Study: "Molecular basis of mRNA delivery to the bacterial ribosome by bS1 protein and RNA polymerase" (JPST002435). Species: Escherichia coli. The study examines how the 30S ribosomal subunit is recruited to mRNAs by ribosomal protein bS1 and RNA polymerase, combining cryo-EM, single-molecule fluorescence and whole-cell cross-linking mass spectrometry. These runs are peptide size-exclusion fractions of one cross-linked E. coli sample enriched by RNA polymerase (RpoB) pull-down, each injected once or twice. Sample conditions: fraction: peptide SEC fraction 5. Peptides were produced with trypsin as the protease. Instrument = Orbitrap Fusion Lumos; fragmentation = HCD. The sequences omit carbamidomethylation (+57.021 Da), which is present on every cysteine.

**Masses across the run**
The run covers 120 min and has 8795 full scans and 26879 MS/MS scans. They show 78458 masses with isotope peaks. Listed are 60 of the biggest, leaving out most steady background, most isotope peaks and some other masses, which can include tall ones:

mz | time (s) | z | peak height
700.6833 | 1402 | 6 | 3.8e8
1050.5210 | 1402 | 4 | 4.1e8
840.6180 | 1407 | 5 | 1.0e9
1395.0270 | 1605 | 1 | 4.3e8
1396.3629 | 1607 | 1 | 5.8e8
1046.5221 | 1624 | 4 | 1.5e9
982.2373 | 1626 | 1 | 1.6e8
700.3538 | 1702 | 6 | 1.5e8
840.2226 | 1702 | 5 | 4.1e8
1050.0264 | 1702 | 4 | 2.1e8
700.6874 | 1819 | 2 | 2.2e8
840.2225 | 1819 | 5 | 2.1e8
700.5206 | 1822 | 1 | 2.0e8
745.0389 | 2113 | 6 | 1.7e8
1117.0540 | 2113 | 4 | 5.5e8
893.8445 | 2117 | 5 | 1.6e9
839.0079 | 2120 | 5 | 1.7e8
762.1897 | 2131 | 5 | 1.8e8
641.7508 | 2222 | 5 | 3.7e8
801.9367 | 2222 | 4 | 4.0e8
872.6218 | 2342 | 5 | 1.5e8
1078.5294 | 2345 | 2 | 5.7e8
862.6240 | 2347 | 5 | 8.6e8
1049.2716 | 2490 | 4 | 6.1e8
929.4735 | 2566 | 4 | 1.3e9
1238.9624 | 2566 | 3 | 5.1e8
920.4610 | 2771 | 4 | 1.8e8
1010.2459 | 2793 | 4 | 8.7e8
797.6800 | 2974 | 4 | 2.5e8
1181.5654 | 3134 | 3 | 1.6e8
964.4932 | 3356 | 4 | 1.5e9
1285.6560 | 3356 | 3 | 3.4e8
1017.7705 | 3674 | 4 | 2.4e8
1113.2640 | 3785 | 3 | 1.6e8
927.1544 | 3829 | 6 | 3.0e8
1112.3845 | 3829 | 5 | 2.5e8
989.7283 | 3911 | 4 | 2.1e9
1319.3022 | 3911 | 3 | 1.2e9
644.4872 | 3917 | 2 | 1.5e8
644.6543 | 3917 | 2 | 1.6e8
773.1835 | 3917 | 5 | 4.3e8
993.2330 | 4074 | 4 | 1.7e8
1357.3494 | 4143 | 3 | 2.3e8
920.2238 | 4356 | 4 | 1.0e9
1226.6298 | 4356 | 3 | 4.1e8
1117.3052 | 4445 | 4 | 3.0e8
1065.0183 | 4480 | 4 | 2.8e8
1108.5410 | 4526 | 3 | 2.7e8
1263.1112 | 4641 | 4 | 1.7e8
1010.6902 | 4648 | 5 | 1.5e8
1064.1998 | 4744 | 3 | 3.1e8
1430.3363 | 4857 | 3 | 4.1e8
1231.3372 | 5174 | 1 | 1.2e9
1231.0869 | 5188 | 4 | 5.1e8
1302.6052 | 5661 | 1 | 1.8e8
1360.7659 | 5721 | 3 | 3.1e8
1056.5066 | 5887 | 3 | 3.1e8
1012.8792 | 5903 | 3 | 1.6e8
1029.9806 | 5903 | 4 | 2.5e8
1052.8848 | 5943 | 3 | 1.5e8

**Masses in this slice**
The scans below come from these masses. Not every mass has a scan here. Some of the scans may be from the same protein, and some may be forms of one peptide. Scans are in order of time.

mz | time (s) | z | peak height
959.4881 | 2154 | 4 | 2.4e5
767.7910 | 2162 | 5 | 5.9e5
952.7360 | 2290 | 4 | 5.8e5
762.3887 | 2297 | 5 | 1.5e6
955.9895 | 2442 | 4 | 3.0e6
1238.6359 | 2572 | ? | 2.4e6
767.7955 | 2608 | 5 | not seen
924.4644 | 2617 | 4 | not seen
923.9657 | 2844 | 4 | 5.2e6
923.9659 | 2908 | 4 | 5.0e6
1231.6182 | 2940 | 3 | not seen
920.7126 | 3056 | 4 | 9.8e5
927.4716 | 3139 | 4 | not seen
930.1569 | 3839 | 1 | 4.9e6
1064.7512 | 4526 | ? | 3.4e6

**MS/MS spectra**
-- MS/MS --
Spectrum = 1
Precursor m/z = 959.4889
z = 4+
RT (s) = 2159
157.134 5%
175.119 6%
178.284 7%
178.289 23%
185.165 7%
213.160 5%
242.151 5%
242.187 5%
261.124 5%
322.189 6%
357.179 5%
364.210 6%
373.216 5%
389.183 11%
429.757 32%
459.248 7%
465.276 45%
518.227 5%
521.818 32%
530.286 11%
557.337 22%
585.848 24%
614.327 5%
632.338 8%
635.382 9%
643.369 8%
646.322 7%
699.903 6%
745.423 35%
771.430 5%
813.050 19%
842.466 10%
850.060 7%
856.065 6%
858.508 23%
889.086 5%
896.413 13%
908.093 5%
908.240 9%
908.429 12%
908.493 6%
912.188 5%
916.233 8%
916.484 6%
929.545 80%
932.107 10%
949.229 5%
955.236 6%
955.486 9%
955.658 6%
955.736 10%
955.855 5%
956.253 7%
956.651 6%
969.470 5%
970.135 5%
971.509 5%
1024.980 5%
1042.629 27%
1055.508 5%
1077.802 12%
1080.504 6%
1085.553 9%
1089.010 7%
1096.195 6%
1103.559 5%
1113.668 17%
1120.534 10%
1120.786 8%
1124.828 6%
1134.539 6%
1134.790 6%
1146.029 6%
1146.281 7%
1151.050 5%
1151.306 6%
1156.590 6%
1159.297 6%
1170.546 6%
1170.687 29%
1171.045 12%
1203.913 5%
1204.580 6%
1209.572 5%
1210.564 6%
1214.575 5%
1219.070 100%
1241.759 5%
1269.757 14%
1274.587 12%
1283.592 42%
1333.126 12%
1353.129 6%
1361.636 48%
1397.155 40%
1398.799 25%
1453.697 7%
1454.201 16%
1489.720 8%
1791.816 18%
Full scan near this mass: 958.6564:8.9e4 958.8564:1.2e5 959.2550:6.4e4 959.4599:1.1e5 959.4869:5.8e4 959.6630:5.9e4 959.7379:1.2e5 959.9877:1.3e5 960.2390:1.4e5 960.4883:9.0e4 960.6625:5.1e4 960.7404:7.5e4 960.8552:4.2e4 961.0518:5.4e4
Proposed peptide: KT(+27.99)SSLSILAIAGVEPYQEKPGEEYMNEAQLAHFR, 25% / KTS(+27.99)SLSILAIAGVEPYQEKPGEEYMNEAQLAHFR, 20% / KTSS(+27.99)LSILAIAGVEPYQEKPGEEYMNEAQLAHFR, 20% / KTSSLS(+27.99)ILAIAGVEPYQEKPGEEYMNEAQLAHFR, 20%
Too few site-determining ions to place the modification firmly.
Protein: RNA polymerase-binding transcription factor DksA (dksA, P0ABS3), if the peptide is right
What each peak is (top candidate): 175.119 [y1], 242.151 [internal-QL], 261.124 [internal-PY], 322.189 [y2], 357.179 [internal-AGVE], 389.183 [internal-PYQ], 429.757 [b8 2+], 459.248 [y3], 465.276 [b9 2+], 518.227 [internal-EPYQ], 521.818 [b10 2+], 530.286 [y4], 557.337 [b11 2+], 585.848 [b12 2+], 635.382 [b13 2+], 643.369 [y5], 646.322 [internal-PYQEK], 699.903 [b14 2+], 771.430 [y6], 813.050 [y20 3+], 842.466 [y7], 856.065 [y21 3+], 889.086 [y22 3+], 896.413 [y15 2+], 908.093 [y23 3+], 908.429 [y23 3+ isotope], 929.545 [b9], 955.236 [p-NH3 4+], 955.486 [b26 3+], 969.470 [y25 3+], 971.509 [y8], 1024.980 [y17 2+], 1042.629 [b10], 1080.504 [y18-NH3 2+], 1085.553 [y9], 1089.010 [y18 2+], 1113.668 [b11], 1170.546 [y19 2+], 1170.687 [b12], 1171.045 [y19 2+ isotope], 1210.564 [y20-NH3 2+], 1219.070 [y20 2+], 1241.759 [a13], 1269.757 [b13], 1274.587 [y21-H2O 2+], 1283.592 [y21 2+], 1333.126 [y22 2+], 1353.129 [y23-NH3 2+], 1361.636 [y23 2+], 1397.155 [y24 2+], 1398.799 [b14], 1453.697 [y25 2+], 1454.201 [y25 2+ isotope], 1791.816 [y15]

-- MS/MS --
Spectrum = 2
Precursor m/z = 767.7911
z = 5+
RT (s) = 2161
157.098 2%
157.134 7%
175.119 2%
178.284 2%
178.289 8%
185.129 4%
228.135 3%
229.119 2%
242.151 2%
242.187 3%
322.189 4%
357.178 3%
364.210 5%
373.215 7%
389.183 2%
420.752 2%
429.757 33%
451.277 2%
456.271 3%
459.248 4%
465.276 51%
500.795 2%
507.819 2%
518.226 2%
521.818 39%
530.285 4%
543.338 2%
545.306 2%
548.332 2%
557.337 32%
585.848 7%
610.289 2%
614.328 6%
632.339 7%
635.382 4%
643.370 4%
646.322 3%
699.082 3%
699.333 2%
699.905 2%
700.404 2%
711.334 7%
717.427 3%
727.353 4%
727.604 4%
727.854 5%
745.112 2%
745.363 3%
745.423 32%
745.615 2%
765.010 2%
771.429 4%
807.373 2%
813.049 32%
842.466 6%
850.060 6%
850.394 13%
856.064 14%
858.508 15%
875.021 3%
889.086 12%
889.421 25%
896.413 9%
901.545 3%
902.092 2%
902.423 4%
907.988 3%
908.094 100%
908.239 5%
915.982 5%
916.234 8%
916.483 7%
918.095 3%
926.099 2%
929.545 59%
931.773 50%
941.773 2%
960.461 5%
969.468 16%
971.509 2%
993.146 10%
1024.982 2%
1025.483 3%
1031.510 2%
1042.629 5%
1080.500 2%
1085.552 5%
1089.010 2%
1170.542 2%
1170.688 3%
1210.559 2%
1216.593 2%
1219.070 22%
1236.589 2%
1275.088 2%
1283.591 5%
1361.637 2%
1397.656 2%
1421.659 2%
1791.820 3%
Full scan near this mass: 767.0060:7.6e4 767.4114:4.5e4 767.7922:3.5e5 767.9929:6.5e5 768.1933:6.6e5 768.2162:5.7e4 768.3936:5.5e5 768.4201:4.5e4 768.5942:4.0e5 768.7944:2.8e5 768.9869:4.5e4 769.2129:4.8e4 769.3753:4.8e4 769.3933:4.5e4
Proposed peptide: (+27.99)-KTSSLSILAIAGVEPYQEKPGEEYMNEAQLAHFR, 55% / K(+27.99)TSSLSILAIAGVEPYQEKPGEEYMNEAQLAHFR, 15%
Too few site-determining ions to place the modification firmly.
Protein: RNA polymerase-binding transcription factor DksA (dksA, P0ABS3), if the peptide is right
What each peak is (top candidate): 157.098 [b1], 157.134 [internal-LA-CO], 175.119 [y1], 185.129 [internal-LA], 228.135 [internal-AGV], 229.119 [internal-VE], 242.151 [internal-QL], 322.189 [y2], 357.178 [internal-AGVE], 389.183 [internal-PYQ], 459.248 [y3], 518.226 [internal-EPYQ], 521.818 [b10 2+], 530.285 [y4], 548.332 [b11-H2O 2+], 557.337 [b11 2+], 585.848 [b12 2+], 635.382 [b13 2+], 643.370 [y5], 646.322 [internal-PYQEK], 699.905 [b14 2+], 700.404 [b14 2+ isotope], 771.429 [y6], 813.049 [y20 3+], 842.466 [y7], 856.064 [y21 3+], 889.086 [y22 3+], 889.421 [y22 3+ isotope], 896.413 [y15 2+], 908.094 [y23 3+], 931.773 [y24 3+], 960.461 [y16 2+], 969.468 [y25 3+], 971.509 [y8], 993.146 [y26 3+], 1024.982 [y17 2+], 1025.483 [y17 2+ isotope], 1080.500 [y18-NH3 2+], 1085.552 [y9], 1089.010 [y18 2+], 1170.542 [y19 2+], 1210.559 [y20-NH3 2+], 1216.593 [y10], 1219.070 [y20 2+], 1275.088 [y21-NH3 2+], 1283.591 [y21 2+], 1361.637 [y23 2+], 1791.820 [y15]

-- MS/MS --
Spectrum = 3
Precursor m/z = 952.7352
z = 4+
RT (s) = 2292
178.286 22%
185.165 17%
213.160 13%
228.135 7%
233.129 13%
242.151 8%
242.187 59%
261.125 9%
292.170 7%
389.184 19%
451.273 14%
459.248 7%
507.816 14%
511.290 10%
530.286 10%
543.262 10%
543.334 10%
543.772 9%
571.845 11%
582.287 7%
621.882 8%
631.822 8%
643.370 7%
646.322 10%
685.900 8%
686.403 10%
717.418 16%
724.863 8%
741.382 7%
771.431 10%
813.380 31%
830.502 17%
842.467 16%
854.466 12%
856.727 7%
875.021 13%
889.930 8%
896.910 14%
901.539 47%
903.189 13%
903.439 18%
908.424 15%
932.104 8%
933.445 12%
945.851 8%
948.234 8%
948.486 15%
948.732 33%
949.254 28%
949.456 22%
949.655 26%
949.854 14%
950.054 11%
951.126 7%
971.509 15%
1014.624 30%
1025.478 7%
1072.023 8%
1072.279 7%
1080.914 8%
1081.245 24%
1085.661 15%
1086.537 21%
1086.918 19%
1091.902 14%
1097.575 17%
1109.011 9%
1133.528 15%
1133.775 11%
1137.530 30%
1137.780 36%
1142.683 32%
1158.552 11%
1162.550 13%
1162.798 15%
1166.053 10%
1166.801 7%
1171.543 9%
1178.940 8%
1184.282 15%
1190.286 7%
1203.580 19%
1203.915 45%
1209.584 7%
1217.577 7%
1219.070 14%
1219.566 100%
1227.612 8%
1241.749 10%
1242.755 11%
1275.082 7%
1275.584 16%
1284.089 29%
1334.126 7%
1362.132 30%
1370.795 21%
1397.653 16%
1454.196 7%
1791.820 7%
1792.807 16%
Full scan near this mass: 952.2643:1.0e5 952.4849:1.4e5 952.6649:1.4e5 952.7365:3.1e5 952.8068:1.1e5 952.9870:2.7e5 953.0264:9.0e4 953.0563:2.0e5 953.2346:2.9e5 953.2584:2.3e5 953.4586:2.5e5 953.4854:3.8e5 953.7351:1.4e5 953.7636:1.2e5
Proposed peptide: KTSSLSILAIAGVEPYQEKPGEEYMN(+0.98)EAQLAHFR, 99%
Protein: RNA polymerase-binding transcription factor DksA (dksA, P0ABS3)
What each peak is: 228.135 [internal-AGV], 233.129 [internal-PY-CO], 242.151 [internal-QL], 261.125 [internal-PY], 389.184 [internal-PYQ], 451.273 [b9 2+], 459.248 [y3], 507.816 [b10 2+], 530.286 [y4], 543.334 [b11 2+], 543.772 [y9 2+], 571.845 [b12 2+], 643.370 [y5], 646.322 [internal-PYQEK], 685.900 [b14 2+], 686.403 [b14 2+ isotope], 717.418 [b7], 771.431 [y6], 813.380 [y20 3+], 830.502 [b8], 842.467 [y7], 896.910 [y15 2+], 901.539 [b9], 908.424 [y23 3+], 932.104 [y24 3+], 948.234 [p-H2O 4+], 948.486 [p-H2O 4+ isotope], 948.732 [p-H2O 4+ 2nd isotope], 971.509 [y8], 1014.624 [b10], 1025.478 [y17 2+], 1085.661 [b11], 1086.537 [y9], 1142.683 [b12], 1217.577 [y10], 1219.566 [y20 2+], 1241.749 [b13], 1242.755 [b13 isotope], 1275.082 [y21-H2O 2+], 1275.584 [y21-H2O 2+ isotope], 1284.089 [y21 2+], 1362.132 [y23 2+], 1370.795 [b14], 1397.653 [y24 2+], 1454.196 [y25 2+], 1792.807 [y15]

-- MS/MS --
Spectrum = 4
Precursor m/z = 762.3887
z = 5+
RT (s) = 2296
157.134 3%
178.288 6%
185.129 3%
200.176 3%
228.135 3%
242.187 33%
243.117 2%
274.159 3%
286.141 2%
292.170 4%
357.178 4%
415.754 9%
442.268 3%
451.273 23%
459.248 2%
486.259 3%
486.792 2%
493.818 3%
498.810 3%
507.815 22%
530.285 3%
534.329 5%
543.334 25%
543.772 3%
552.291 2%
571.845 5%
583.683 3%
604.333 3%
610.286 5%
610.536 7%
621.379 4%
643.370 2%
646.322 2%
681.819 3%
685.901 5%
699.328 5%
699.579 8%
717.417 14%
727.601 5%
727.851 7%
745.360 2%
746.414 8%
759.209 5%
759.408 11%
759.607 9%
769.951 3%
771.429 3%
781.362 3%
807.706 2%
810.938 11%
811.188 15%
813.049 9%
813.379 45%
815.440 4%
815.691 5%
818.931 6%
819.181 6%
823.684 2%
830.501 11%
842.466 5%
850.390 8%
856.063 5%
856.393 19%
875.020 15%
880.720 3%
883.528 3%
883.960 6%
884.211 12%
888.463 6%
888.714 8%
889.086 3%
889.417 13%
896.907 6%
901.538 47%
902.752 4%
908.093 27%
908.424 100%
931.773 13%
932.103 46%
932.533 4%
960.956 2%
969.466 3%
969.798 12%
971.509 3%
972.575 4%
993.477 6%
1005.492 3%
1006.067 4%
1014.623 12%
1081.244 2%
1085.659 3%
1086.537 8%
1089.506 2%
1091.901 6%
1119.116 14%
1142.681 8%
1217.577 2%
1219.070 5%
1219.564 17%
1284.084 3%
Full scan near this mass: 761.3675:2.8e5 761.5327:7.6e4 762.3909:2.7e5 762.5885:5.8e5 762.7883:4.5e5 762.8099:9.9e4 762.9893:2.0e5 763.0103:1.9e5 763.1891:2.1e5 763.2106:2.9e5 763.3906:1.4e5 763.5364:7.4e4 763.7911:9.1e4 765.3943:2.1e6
Same neutral mass as scan 3, in a different charge state and at about the same time. The peaks in common include that scan's y9 2+, y10, y15 2+, y20 2+, y20 3+, y21 2+, y23 3+ and y24 3+.
Proposed peptide: KTSSLSILAIAGVEPYQEKPGEEYMN(+0.98)EAQLAHFR, 99%
Protein: RNA polymerase-binding transcription factor DksA (dksA, P0ABS3)
What each peak is: 157.134 [internal-LA-CO], 185.129 [internal-LA], 228.135 [internal-AGV], 286.141 [internal-GVE], 357.178 [internal-AGVE], 415.754 [b8 2+], 442.268 [b9-H2O 2+], 451.273 [b9 2+], 459.248 [y3], 486.259 [y8 2+], 498.810 [b10-H2O 2+], 507.815 [b10 2+], 530.285 [y4], 534.329 [b11-H2O 2+], 543.334 [b11 2+], 543.772 [y9 2+], 571.845 [b12 2+], 604.333 [b6], 621.379 [b13 2+], 643.370 [y5], 646.322 [internal-PYQEK], 681.819 [y11-H2O 2+], 685.901 [b14 2+], 717.417 [b7], 771.429 [y6], 813.379 [y20 3+], 830.501 [b8], 842.466 [y7], 856.393 [y21 3+], 883.528 [b9-H2O], 889.417 [y22 3+], 896.907 [y15 2+], 901.538 [b9], 908.424 [y23 3+], 932.103 [y24 3+], 960.956 [y16 2+], 969.798 [y25 3+], 971.509 [y8], 993.477 [y26 3+], 1014.623 [b10], 1085.659 [b11], 1086.537 [y9], 1089.506 [y18 2+], 1142.681 [b12], 1217.577 [y10], 1219.564 [y20 2+], 1284.084 [y21 2+]

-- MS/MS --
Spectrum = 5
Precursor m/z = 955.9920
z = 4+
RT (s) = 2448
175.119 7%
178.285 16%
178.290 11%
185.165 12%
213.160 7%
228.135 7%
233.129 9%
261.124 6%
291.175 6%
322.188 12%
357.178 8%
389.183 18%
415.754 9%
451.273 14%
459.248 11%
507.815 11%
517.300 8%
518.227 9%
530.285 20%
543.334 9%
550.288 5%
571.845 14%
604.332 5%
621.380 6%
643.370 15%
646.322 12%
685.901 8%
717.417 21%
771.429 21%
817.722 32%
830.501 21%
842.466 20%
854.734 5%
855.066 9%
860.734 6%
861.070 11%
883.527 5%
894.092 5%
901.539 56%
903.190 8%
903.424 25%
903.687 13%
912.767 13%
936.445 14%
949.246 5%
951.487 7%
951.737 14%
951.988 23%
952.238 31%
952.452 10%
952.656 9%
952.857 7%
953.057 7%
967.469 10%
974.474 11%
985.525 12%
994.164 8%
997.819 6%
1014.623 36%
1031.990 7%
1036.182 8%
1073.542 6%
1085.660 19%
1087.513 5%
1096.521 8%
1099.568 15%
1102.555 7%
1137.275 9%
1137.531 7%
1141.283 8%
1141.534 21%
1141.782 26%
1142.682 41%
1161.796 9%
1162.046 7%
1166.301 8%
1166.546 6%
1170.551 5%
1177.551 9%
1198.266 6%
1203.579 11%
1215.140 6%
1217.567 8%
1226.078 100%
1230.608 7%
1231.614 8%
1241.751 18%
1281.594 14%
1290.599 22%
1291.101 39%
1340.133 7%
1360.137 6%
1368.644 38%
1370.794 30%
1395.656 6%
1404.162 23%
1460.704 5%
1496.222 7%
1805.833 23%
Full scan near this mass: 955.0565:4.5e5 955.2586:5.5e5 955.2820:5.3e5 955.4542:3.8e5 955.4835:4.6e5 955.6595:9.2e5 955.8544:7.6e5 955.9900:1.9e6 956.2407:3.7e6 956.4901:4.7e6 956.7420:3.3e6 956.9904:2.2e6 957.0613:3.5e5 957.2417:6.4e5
Relative to scan 3, this peptide measures about 13.03 Da heavier. The peaks in common include that scan's b13, b14, b14 2+, y3, y4, y5, y6 and y7. Shifted by that mass, divided by the ion's charge: scan 3's y9 to 1099.568, y9 2+ to 550.288, y10 to 1230.608, y15 to 1805.833, y15 2+ to 903.424.
Proposed peptide: KTSSLSILAIAGVEPYQEKPGEEYMNE(+14.02)AQLAHFR, 90%
Protein: RNA polymerase-binding transcription factor DksA (dksA, P0ABS3)
What each peak is: 175.119 [y1], 228.135 [internal-AGV], 233.129 [internal-PY-CO], 261.124 [internal-PY], 322.188 [y2], 357.178 [internal-AGVE], 389.183 [internal-PYQ], 415.754 [b8 2+], 451.273 [b9 2+], 459.248 [y3], 507.815 [b10 2+], 517.300 [b5], 518.227 [internal-EPYQ], 530.285 [y4], 543.334 [b11 2+], 550.288 [y9 2+], 571.845 [b12 2+], 604.332 [b6], 621.380 [b13 2+], 643.370 [y5], 646.322 [internal-PYQEK], 685.901 [b14 2+], 717.417 [b7], 771.429 [y6], 817.722 [y20 3+], 830.501 [b8], 842.466 [y7], 860.734 [y21 3+], 861.070 [y21 3+ isotope], 883.527 [b9-H2O], 901.539 [b9], 903.424 [y15 2+], 912.767 [y23 3+], 936.445 [y24 3+], 951.487 [p-H2O 4+], 951.737 [p-NH3 4+], 951.988 [p-NH3 4+ isotope], 952.238 [p-NH3 4+ 2nd isotope], 967.469 [y16 2+], 985.525 [y8], 997.819 [y26 3+], 1014.623 [b10], 1031.990 [y17 2+], 1085.660 [b11], 1087.513 [y18-NH3 2+], 1099.568 [y9], 1142.682 [b12], 1177.551 [y19 2+], 1217.567 [y20-NH3 2+], 1226.078 [y20 2+], 1230.608 [y10], 1231.614 [y33 3+], 1241.751 [b13], 1281.594 [y21-H2O 2+], 1290.599 [y21 2+], 1291.101 [y21 2+ isotope], 1340.133 [y22 2+], 1360.137 [y23-NH3 2+], 1368.644 [y23 2+], 1370.794 [b14], 1395.656 [y24-NH3 2+], 1404.162 [y24 2+], 1460.704 [y25 2+], 1496.222 [y26 2+], 1805.833 [y15]

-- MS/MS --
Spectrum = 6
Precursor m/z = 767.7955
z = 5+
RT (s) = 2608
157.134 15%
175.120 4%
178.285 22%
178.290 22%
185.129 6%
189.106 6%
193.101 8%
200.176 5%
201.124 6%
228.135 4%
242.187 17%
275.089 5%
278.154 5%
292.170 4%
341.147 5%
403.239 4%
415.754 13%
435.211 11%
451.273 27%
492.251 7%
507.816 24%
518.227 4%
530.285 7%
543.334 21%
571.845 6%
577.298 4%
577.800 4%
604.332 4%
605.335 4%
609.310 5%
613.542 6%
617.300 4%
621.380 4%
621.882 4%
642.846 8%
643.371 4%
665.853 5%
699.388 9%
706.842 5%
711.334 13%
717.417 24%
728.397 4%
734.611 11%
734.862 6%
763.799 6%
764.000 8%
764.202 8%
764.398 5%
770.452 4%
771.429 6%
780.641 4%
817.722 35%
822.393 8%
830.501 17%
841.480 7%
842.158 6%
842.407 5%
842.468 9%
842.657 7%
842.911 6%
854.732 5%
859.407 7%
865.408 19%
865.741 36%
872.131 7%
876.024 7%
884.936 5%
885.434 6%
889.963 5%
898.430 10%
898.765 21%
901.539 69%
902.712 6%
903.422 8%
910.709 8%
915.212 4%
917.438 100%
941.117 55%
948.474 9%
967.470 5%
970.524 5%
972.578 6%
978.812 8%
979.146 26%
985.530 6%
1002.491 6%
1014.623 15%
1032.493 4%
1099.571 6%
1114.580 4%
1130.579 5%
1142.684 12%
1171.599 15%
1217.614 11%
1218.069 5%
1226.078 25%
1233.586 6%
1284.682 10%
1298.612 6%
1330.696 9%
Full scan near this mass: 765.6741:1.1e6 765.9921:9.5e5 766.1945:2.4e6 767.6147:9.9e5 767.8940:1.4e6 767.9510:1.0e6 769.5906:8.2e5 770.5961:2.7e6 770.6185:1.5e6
Relative to scan 5, this peptide measures about 14.00 Da heavier. The peaks in common include that scan's y6, y7, y8, y9, y15 2+, y16 2+, y20 2+ and y20 3+. Moved by the same mass, divided by the ion's charge: scan 5's y21 3+ to 865.408, y23 3+ to 917.438, y24 3+ to 941.117, y26 3+ to 1002.491.
Proposed peptide: KTSSLSILAIAGVE(+14.02)PYQEKPGEEYMNE(+14.02)AQLAHFR, 85%
Protein: RNA polymerase-binding transcription factor DksA (dksA, P0ABS3)
What each peak is: 157.134 [internal-LA-CO], 175.120 [y1], 185.129 [internal-LA], 201.124 [internal-SL], 228.135 [internal-AGV], 415.754 [b8 2+], 451.273 [b9 2+], 507.816 [b10 2+], 518.227 [internal-PYQE], 530.285 [y4], 543.334 [b11 2+], 571.845 [b12 2+], 604.332 [b6], 621.380 [b13 2+], 621.882 [b13 2+ isotope], 643.371 [y5], 717.417 [b7], 764.398 [p-NH3 5+], 771.429 [y6], 817.722 [y20 3+], 830.501 [b8], 842.468 [y7], 865.408 [y21 3+], 865.741 [y21 3+ isotope], 898.430 [y22 3+], 898.765 [y22 3+ isotope], 901.539 [b9], 903.422 [y15 2+], 917.438 [y23 3+], 941.117 [y24 3+], 967.470 [y16 2+], 978.812 [y25 3+], 979.146 [y25 3+ isotope], 985.530 [y8], 1002.491 [y26 3+], 1014.623 [b10], 1099.571 [y9], 1142.684 [b12], 1226.078 [y20 2+]

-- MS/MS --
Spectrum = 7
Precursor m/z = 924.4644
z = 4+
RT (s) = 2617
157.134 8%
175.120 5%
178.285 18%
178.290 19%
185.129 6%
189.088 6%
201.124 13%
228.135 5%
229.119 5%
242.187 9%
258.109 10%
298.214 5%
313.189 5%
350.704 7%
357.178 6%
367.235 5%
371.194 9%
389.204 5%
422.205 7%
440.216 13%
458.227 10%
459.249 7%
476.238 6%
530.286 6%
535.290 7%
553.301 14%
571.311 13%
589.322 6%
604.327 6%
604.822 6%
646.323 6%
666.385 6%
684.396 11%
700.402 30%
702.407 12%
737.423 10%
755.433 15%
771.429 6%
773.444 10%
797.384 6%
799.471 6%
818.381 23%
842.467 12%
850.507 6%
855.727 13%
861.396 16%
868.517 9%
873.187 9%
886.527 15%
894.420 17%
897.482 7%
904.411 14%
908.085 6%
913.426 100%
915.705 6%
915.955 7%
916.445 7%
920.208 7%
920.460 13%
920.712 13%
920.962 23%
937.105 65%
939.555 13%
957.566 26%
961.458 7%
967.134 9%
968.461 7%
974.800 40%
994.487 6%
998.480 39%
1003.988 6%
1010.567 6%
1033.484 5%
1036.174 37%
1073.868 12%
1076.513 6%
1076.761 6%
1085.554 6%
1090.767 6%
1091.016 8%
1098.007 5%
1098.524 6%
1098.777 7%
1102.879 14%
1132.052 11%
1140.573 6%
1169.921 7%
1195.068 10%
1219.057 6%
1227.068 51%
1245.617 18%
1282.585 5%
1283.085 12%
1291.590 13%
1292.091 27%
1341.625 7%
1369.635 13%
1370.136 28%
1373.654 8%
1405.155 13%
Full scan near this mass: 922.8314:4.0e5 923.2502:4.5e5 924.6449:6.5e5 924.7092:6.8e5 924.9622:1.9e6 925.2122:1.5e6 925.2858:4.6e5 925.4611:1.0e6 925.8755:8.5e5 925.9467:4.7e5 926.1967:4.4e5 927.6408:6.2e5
Against scan 4, the neutral mass is about 113.08 Da lighter. Recurring here: that scan's y3, y4, y6 and y7. Shifted by that mass, divided by the ion's charge: that scan's y16 2+ to 904.411 (y15 2+ here), y24 3+ to 894.420 (y22 3+ here).
Proposed peptide: TSSLSILAIAGVEPYQEKPGEEYM(+15.99)NEAQLAHFR, 99%
Protein: RNA polymerase-binding transcription factor DksA (dksA, P0ABS3)
What each peak is: 157.134 [internal-LA-CO], 175.120 [y1], 185.129 [internal-LA], 189.088 [b2], 201.124 [internal-SL], 228.135 [internal-AGV], 229.119 [internal-VE], 258.109 [b3-H2O], 298.214 [internal-ILA], 313.189 [internal-AQL], 357.178 [internal-AGVE], 371.194 [b4-H2O], 389.204 [b4], 458.227 [b5-H2O], 459.249 [y3], 476.238 [b5], 530.286 [y4], 571.311 [b6-H2O], 589.322 [b6], 646.323 [internal-PYQEK], 684.396 [b7-H2O], 702.407 [b7], 755.433 [b8-H2O], 771.429 [y6], 773.444 [b8], 818.381 [y20 3+], 842.467 [y7], 861.396 [y21 3+], 868.517 [b9-H2O], 886.527 [b9], 894.420 [y22 3+], 904.411 [y15 2+], 913.426 [y23 3+], 920.208 [p-NH3 4+], 920.460 [p-NH3 4+ isotope], 920.712 [p-NH3 4+ 2nd isotope], 920.962 [p-NH3 4+ 3rd isotope], 937.105 [y24 3+], 939.555 [b10-H2O], 957.566 [b10], 968.461 [y16 2+], 974.800 [y25 3+], 998.480 [y26 3+], 1036.174 [y27 3+], 1073.868 [y28 3+], 1085.554 [y9], 1102.879 [y29 3+], 1140.573 [y30 3+], 1195.068 [y20-CH4SO 2+], 1227.068 [y20 2+], 1282.585 [y21-H2O 2+], 1283.085 [y21-NH3 2+], 1291.590 [y21 2+], 1292.091 [y21 2+ isotope], 1369.635 [y23 2+], 1370.136 [y23 2+ isotope], 1405.155 [y24 2+]

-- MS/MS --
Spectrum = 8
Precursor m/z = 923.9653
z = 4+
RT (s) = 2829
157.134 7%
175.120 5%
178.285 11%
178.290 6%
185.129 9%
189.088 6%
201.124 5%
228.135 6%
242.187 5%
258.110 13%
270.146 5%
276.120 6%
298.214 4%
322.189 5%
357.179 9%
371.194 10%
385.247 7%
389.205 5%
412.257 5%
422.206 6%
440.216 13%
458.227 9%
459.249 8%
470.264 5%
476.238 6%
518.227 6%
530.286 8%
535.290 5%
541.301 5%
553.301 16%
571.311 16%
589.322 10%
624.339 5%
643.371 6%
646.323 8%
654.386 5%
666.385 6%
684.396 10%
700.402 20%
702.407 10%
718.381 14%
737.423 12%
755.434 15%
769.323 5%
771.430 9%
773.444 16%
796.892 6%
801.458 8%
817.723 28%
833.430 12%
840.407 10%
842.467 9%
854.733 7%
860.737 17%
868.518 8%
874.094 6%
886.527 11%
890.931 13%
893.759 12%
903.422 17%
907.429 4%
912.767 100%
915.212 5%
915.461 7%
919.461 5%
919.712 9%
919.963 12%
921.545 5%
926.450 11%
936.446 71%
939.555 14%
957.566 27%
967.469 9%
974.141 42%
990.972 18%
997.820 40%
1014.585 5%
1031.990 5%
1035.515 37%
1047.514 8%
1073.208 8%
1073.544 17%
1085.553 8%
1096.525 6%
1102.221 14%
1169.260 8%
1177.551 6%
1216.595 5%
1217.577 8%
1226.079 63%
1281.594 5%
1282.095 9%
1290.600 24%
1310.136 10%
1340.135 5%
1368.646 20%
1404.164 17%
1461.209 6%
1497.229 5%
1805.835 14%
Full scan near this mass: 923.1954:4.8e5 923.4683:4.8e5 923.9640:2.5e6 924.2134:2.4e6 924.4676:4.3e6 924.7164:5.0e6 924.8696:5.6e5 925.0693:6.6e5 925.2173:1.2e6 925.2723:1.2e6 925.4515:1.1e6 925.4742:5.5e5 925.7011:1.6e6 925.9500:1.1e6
Proposed peptide: TSSLSILAIAGVEPYQEKPGEE(+14.02)YMNEAQLAHFR, 45% / TSSLSILAIAGVEPYQEKPGE(+14.02)EYMNEAQLAHFR, 40%
Too few site-determining ions to place the modification firmly.
Protein: RNA polymerase-binding transcription factor DksA (dksA, P0ABS3)
What each peak is (top candidate): 157.134 [internal-LA-CO], 175.120 [y1], 185.129 [internal-LA], 189.088 [b2], 201.124 [internal-SL], 228.135 [internal-AGV], 258.110 [b3-H2O], 276.120 [b3], 298.214 [internal-ILA], 322.189 [y2], 357.179 [internal-AGVE], 371.194 [b4-H2O], 385.247 [internal-SILA], 389.205 [b4], 458.227 [b5-H2O], 459.249 [y3], 476.238 [b5], 518.227 [internal-EPYQ], 530.286 [y4], 571.311 [b6-H2O], 589.322 [b6], 643.371 [y5], 646.323 [internal-PYQEK], 684.396 [b7-H2O], 702.407 [b7], 755.434 [b8-H2O], 771.430 [y6], 773.444 [b8], 817.723 [y20 3+], 842.467 [y7], 860.737 [y21 3+], 868.518 [b9-H2O], 886.527 [b9], 893.759 [y22 3+], 903.422 [y15 2+], 912.767 [y23 3+], 919.461 [p-H2O 4+], 919.712 [p-NH3 4+], 919.963 [p-NH3 4+ isotope], 936.446 [y24 3+], 939.555 [b10-H2O], 957.566 [b10], 967.469 [y16 2+], 974.141 [y25 3+], 997.820 [y26 3+], 1014.585 [b11], 1031.990 [y17 2+], 1035.515 [y27 3+], 1073.208 [y28 3+], 1073.544 [y28 3+ isotope], 1085.553 [y9], 1102.221 [y29 3+], 1177.551 [y19 2+], 1216.595 [y10], 1217.577 [y20-NH3 2+], 1226.079 [y20 2+], 1281.594 [y21-H2O 2+], 1282.095 [y21-NH3 2+], 1290.600 [y21 2+], 1340.135 [y22 2+], 1368.646 [y23 2+], 1404.164 [y24 2+], 1805.835 [y15]

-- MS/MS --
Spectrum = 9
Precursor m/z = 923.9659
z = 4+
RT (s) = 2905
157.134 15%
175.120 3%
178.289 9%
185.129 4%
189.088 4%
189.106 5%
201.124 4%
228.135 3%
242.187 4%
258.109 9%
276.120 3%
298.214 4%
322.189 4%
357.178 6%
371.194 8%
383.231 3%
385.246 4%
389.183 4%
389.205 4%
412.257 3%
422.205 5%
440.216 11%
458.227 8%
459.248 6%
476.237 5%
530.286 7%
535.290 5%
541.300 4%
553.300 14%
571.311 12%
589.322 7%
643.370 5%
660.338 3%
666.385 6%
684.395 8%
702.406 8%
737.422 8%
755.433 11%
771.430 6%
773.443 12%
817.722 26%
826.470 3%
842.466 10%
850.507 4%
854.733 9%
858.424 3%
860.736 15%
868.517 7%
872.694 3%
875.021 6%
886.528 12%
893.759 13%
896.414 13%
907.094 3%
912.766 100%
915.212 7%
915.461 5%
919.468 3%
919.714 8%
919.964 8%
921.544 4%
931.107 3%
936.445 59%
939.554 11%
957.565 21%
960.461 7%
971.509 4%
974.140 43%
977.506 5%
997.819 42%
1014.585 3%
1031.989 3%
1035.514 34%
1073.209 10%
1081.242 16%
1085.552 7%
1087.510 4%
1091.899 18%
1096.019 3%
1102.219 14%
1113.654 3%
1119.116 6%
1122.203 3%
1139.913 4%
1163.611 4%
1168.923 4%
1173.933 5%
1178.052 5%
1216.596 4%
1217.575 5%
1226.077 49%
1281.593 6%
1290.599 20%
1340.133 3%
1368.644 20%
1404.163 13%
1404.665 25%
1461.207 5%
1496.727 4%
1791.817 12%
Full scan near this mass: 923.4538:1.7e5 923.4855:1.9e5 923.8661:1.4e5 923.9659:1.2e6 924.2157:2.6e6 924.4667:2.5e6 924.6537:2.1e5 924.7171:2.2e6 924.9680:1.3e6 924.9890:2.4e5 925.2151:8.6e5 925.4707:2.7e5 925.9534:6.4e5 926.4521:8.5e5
Against scan 5, the neutral mass is about 128.10 Da lighter. Recurring here: scan 5's y21 2+, y21 3+, y22 2+, y23 2+, y23 3+, y24 2+, y24 3+ and y26 3+. Moved by the same mass: scan 5's b5 to 389.205 (b4 here), b6 to 476.237 (b5 here), b7 to 589.322 (b6 here), b8 to 702.406 (b7 here), b9 to 773.443 (b8 here).
Proposed peptide: TSSLSILAIAGVEPYQE(+14.02)KPGEEYMNEAQLAHFR, 90%
Protein: RNA polymerase-binding transcription factor DksA (dksA, P0ABS3)
What each peak is: 157.134 [internal-LA-CO], 175.120 [y1], 185.129 [internal-LA], 189.088 [b2], 201.124 [internal-SL], 228.135 [internal-AGV], 258.109 [b3-H2O], 276.120 [b3], 298.214 [internal-ILA], 322.189 [y2], 357.178 [internal-AGVE], 371.194 [b4-H2O], 385.246 [internal-SILA], 389.183 [internal-PYQ], 389.205 [b4], 458.227 [b5-H2O], 459.248 [y3], 476.237 [b5], 530.286 [y4], 571.311 [b6-H2O], 589.322 [b6], 643.370 [y5], 660.338 [internal-PYQE(+14.02)K], 684.395 [b7-H2O], 702.406 [b7], 755.433 [b8-H2O], 771.430 [y6], 773.443 [b8], 817.722 [y20 3+], 842.466 [y7], 860.736 [y21 3+], 868.517 [b9-H2O], 886.528 [b9], 893.759 [y22 3+], 896.414 [y15 2+], 912.766 [y23 3+], 919.468 [p-H2O 4+], 919.714 [p-NH3 4+], 919.964 [p-NH3 4+ isotope], 936.445 [y24 3+], 939.554 [b10-H2O], 957.565 [b10], 960.461 [y16 2+], 971.509 [y8], 974.140 [y25 3+], 997.819 [y26 3+], 1014.585 [b11], 1031.989 [y17 2+], 1035.514 [y27 3+], 1073.209 [y28 3+], 1085.552 [y9], 1087.510 [y18-NH3 2+], 1096.019 [y18 2+], 1102.219 [y29 3+], 1113.654 [b12], 1139.913 [y30 3+], 1168.923 [y31 3+], 1216.596 [y10], 1217.575 [y20-NH3 2+], 1226.077 [y20 2+], 1281.593 [y21-H2O 2+], 1290.599 [y21 2+], 1340.133 [y22 2+], 1368.644 [y23 2+], 1404.163 [y24 2+], 1404.665 [y24 2+ isotope], 1791.817 [y15]

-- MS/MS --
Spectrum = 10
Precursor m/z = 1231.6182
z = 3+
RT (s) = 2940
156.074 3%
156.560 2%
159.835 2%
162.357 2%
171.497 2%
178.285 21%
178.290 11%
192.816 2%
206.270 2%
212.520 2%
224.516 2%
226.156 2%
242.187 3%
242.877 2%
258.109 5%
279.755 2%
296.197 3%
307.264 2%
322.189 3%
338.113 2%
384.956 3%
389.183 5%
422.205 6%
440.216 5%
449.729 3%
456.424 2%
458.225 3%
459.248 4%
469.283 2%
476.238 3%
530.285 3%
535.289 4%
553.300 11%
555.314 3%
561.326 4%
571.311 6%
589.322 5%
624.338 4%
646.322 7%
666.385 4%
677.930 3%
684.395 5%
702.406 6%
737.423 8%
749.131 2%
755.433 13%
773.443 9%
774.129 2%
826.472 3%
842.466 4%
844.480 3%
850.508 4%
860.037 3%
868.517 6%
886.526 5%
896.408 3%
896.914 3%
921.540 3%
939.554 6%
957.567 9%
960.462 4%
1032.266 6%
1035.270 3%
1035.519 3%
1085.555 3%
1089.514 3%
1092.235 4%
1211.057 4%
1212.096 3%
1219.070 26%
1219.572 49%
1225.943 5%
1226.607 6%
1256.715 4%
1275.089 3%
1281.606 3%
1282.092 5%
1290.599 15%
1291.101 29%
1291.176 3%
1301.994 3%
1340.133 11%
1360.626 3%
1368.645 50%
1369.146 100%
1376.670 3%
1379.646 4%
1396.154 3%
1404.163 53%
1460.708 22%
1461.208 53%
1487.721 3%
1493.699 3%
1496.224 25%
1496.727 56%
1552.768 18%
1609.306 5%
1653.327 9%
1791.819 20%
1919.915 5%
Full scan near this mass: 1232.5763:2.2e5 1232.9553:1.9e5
The same neutral mass as scan 9, at another charge. A modification may sit on another residue here, which would move the fragments between the two sites. Recurring here: scan 9's y9, y15, y15 2+, y16 2+, y21 2+, y22 2+, y23 2+ and y24 2+.
Proposed peptide: TSSLSILAIAGVE(+14.02)PYQEKPGEEYMNEAQLAHFR, 90%
Protein: RNA polymerase-binding transcription factor DksA (dksA, P0ABS3)
What each peak is: 226.156 [internal-KP], 258.109 [b3-H2O], 322.189 [y2], 389.183 [internal-PYQ], 458.225 [b5-H2O], 459.248 [y3], 476.238 [b5], 530.285 [y4], 561.326 [a6], 571.311 [b6-H2O], 589.322 [b6], 646.322 [internal-PYQEK], 684.395 [b7-H2O], 702.406 [b7], 755.433 [b8-H2O], 773.443 [b8], 842.466 [y7], 868.517 [b9-H2O], 886.526 [b9], 896.408 [y15 2+], 896.914 [y15 2+ isotope], 939.554 [b10-H2O], 957.567 [b10], 960.462 [y16 2+], 1085.555 [y9], 1219.070 [y20 2+], 1219.572 [y20 2+ isotope], 1225.943 [p-NH3 3+], 1256.715 [b13], 1282.092 [y21-NH3 2+], 1290.599 [y21 2+], 1291.101 [y21 2+ isotope], 1340.133 [y22 2+], 1368.645 [y23 2+], 1369.146 [y23 2+ isotope], 1379.646 [y11], 1404.163 [y24 2+], 1460.708 [y25 2+], 1461.208 [y25 2+ isotope], 1487.721 [y26-NH3 2+], 1496.224 [y26 2+], 1496.727 [y26 2+ isotope], 1552.768 [y27 2+], 1609.306 [y28 2+], 1791.819 [y15], 1919.915 [y16]

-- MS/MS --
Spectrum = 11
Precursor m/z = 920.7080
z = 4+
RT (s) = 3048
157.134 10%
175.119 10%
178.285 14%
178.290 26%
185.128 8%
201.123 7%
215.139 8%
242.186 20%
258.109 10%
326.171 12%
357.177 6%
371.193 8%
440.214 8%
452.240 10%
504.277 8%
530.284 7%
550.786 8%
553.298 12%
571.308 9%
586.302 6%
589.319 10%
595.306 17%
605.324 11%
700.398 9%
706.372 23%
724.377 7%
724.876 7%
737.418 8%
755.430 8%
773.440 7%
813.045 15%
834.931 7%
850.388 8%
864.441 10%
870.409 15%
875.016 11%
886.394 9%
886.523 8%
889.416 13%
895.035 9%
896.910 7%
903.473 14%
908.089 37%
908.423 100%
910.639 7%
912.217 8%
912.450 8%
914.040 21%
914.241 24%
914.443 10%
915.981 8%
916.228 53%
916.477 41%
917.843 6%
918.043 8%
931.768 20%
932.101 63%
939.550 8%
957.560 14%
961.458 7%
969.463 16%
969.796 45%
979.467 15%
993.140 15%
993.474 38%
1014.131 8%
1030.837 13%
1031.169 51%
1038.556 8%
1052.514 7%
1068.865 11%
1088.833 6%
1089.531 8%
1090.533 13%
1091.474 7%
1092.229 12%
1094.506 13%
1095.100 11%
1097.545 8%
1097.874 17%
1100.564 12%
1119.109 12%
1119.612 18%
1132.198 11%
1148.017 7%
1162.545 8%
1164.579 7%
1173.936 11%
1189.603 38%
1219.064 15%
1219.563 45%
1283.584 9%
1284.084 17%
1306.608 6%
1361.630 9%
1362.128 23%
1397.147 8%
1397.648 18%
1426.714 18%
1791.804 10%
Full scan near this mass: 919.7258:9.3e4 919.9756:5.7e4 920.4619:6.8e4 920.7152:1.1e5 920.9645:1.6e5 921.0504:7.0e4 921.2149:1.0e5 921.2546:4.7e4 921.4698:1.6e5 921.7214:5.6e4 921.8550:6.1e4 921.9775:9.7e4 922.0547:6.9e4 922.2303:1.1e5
Against scan 4, this peptide measures about 128.10 Da lighter. Recurring here: that scan's y15 2+, y20 2+, y21 2+, y22 3+, y23 3+, y24 3+, y25 3+ and y26 3+. Shifted by that mass: scan 4's b7 to 589.319 (b6 here), b9 to 773.440 (b8 here), b10 to 886.523 (b9 here), b11 to 957.560 (b10 here).
Proposed peptide: TSSLSILAIAGVEPYQEKPGEEYMN(+0.98)EAQLAHFR, 55% / TSSLSILAIAGVEPYQEKPGEEYMNEAQ(+0.98)LAHFR, 20% / TSSLSILAIAGVEPYQ(+0.98)EKPGEEYMNEAQLAHFR, 10%
Too few site-determining ions to place the modification firmly.
Protein: RNA polymerase-binding transcription factor DksA (dksA, P0ABS3)
What each peak is (top candidate): 175.119 [y1], 258.109 [b3-H2O], 326.171 [internal-VEP], 357.177 [internal-AGVE], 371.193 [b4-H2O], 530.284 [y4], 571.308 [b6-H2O], 589.319 [b6], 755.430 [b8-H2O], 773.440 [b8], 886.523 [b9], 889.416 [y22 3+], 896.910 [y15 2+], 908.423 [y23 3+], 932.101 [y24 3+], 939.550 [b10-H2O], 957.560 [b10], 969.796 [y25 3+], 993.474 [y26 3+], 1031.169 [y27 3+], 1068.865 [y28 3+], 1097.874 [y29 3+], 1164.579 [y31 3+], 1219.563 [y20 2+], 1284.084 [y21 2+], 1362.128 [y23 2+], 1397.648 [y24 2+]

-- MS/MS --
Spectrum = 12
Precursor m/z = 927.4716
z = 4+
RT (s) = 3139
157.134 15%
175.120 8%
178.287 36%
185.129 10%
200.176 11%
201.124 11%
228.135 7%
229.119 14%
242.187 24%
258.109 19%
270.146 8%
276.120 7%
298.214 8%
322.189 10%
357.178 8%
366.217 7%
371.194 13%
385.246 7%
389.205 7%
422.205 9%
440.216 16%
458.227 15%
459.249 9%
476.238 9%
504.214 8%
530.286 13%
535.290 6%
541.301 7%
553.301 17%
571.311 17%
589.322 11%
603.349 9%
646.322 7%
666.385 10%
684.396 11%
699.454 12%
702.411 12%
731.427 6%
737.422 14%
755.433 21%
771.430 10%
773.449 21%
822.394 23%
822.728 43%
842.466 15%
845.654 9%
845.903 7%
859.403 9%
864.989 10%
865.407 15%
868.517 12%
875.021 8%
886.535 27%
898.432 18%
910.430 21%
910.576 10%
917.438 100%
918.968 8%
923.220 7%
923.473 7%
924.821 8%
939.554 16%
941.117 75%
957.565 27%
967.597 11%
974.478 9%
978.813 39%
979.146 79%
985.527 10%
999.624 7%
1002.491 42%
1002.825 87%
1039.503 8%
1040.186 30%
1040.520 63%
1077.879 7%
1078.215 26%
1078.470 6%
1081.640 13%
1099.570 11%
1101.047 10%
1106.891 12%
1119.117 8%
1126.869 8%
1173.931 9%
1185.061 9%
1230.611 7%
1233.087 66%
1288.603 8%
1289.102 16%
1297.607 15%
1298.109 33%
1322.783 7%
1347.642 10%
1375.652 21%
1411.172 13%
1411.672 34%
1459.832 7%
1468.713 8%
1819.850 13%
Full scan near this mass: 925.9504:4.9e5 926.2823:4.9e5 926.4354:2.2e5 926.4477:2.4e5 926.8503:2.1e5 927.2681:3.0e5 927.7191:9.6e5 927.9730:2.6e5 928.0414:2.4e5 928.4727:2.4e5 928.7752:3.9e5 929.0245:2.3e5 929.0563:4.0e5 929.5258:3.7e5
Proposed peptide: TSSLSILAIAGVEPYQEKPGE(+14.02)EYMNE(+14.02)AQLAHFR, 45% / TSSLSILAIAGVEPYQEKPGEE(+14.02)YMNE(+14.02)AQLAHFR, 45%
Too few site-determining ions to place the modification firmly.
Protein: RNA polymerase-binding transcription factor DksA (dksA, P0ABS3)
What each peak is (top candidate): 157.134 [internal-LA-CO], 175.120 [y1], 185.129 [internal-LA], 201.124 [internal-SL], 228.135 [internal-AGV], 229.119 [internal-VE], 258.109 [b3-H2O], 276.120 [b3], 298.214 [internal-ILA], 322.189 [y2], 357.178 [internal-AGVE], 371.194 [b4-H2O], 385.246 [internal-SILA], 389.205 [b4], 458.227 [b5-H2O], 459.249 [y3], 476.238 [b5], 530.286 [y4], 571.311 [b6-H2O], 589.322 [b6], 646.322 [internal-PYQEK], 684.396 [b7-H2O], 702.411 [b7], 755.433 [b8-H2O], 771.430 [y6], 773.449 [b8], 822.394 [y20 3+], 822.728 [y20 3+ isotope], 842.466 [y7], 865.407 [y21 3+], 868.517 [b9-H2O], 886.535 [b9], 898.432 [y22 3+], 910.430 [y15 2+], 917.438 [y23 3+], 923.220 [p-NH3 4+], 923.473 [p-NH3 4+ isotope], 939.554 [b10-H2O], 941.117 [y24 3+], 957.565 [b10], 974.478 [y16 2+], 978.813 [y25 3+], 979.146 [y25 3+ isotope], 985.527 [y8], 1002.491 [y26 3+], 1002.825 [y26 3+ isotope], 1040.186 [y27 3+], 1040.520 [y27 3+ isotope], 1077.879 [y28 3+], 1078.215 [y28 3+ isotope], 1099.570 [y9], 1106.891 [y29 3+], 1230.611 [y10], 1233.087 [y20 2+], 1288.603 [y21-H2O 2+], 1289.102 [y21-NH3 2+], 1297.607 [y21 2+], 1298.109 [y21 2+ isotope], 1375.652 [y23 2+], 1411.172 [y24 2+], 1411.672 [y24 2+ isotope], 1468.713 [b27 2+], 1819.850 [y15]

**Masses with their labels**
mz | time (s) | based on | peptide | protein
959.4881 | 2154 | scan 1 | KT(+27.99)SSLSILAIAGVEPYQEKPGEEYMNEAQLAHFR (only a guess) | dksA, if the peptide is right
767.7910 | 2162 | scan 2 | (+27.99)-KTSSLSILAIAGVEPYQEKPGEEYMNEAQLAHFR (uncertain) | dksA, if the peptide is right
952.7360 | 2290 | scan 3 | KTSSLSILAIAGVEPYQEKPGEEYMN(+0.98)EAQLAHFR | dksA
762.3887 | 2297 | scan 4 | KTSSLSILAIAGVEPYQEKPGEEYMN(+0.98)EAQLAHFR | dksA
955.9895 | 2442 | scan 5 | KTSSLSILAIAGVEPYQEKPGEEYMNE(+14.02)AQLAHFR | dksA
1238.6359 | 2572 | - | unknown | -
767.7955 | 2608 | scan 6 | KTSSLSILAIAGVE(+14.02)PYQEKPGEEYMNE(+14.02)AQLAHFR | dksA
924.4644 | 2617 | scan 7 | TSSLSILAIAGVEPYQEKPGEEYM(+15.99)NEAQLAHFR | dksA
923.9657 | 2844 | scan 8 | TSSLSILAIAGVEPYQEKPGEE(+14.02)YMNEAQLAHFR (site uncertain) | dksA
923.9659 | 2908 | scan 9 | TSSLSILAIAGVEPYQE(+14.02)KPGEEYMNEAQLAHFR | dksA
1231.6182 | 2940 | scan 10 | TSSLSILAIAGVE(+14.02)PYQEKPGEEYMNEAQLAHFR | dksA
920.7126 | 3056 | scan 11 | TSSLSILAIAGVEPYQEKPGEEYMN(+0.98)EAQLAHFR (site uncertain) | dksA
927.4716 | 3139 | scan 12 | TSSLSILAIAGVEPYQEKPGE(+14.02)EYMNE(+14.02)AQLAHFR (site uncertain) | dksA
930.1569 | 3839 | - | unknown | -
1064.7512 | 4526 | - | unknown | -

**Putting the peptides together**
- Scans 3, 4, 5, 6, 7, 8, 9, 10, 11 and 12: 2 peptides of RNA polymerase-binding transcription factor DksA (dksA, P0ABS3). These scans cover residues 8-41 of its 151 residues. Scans 1 and 2 may belong here too.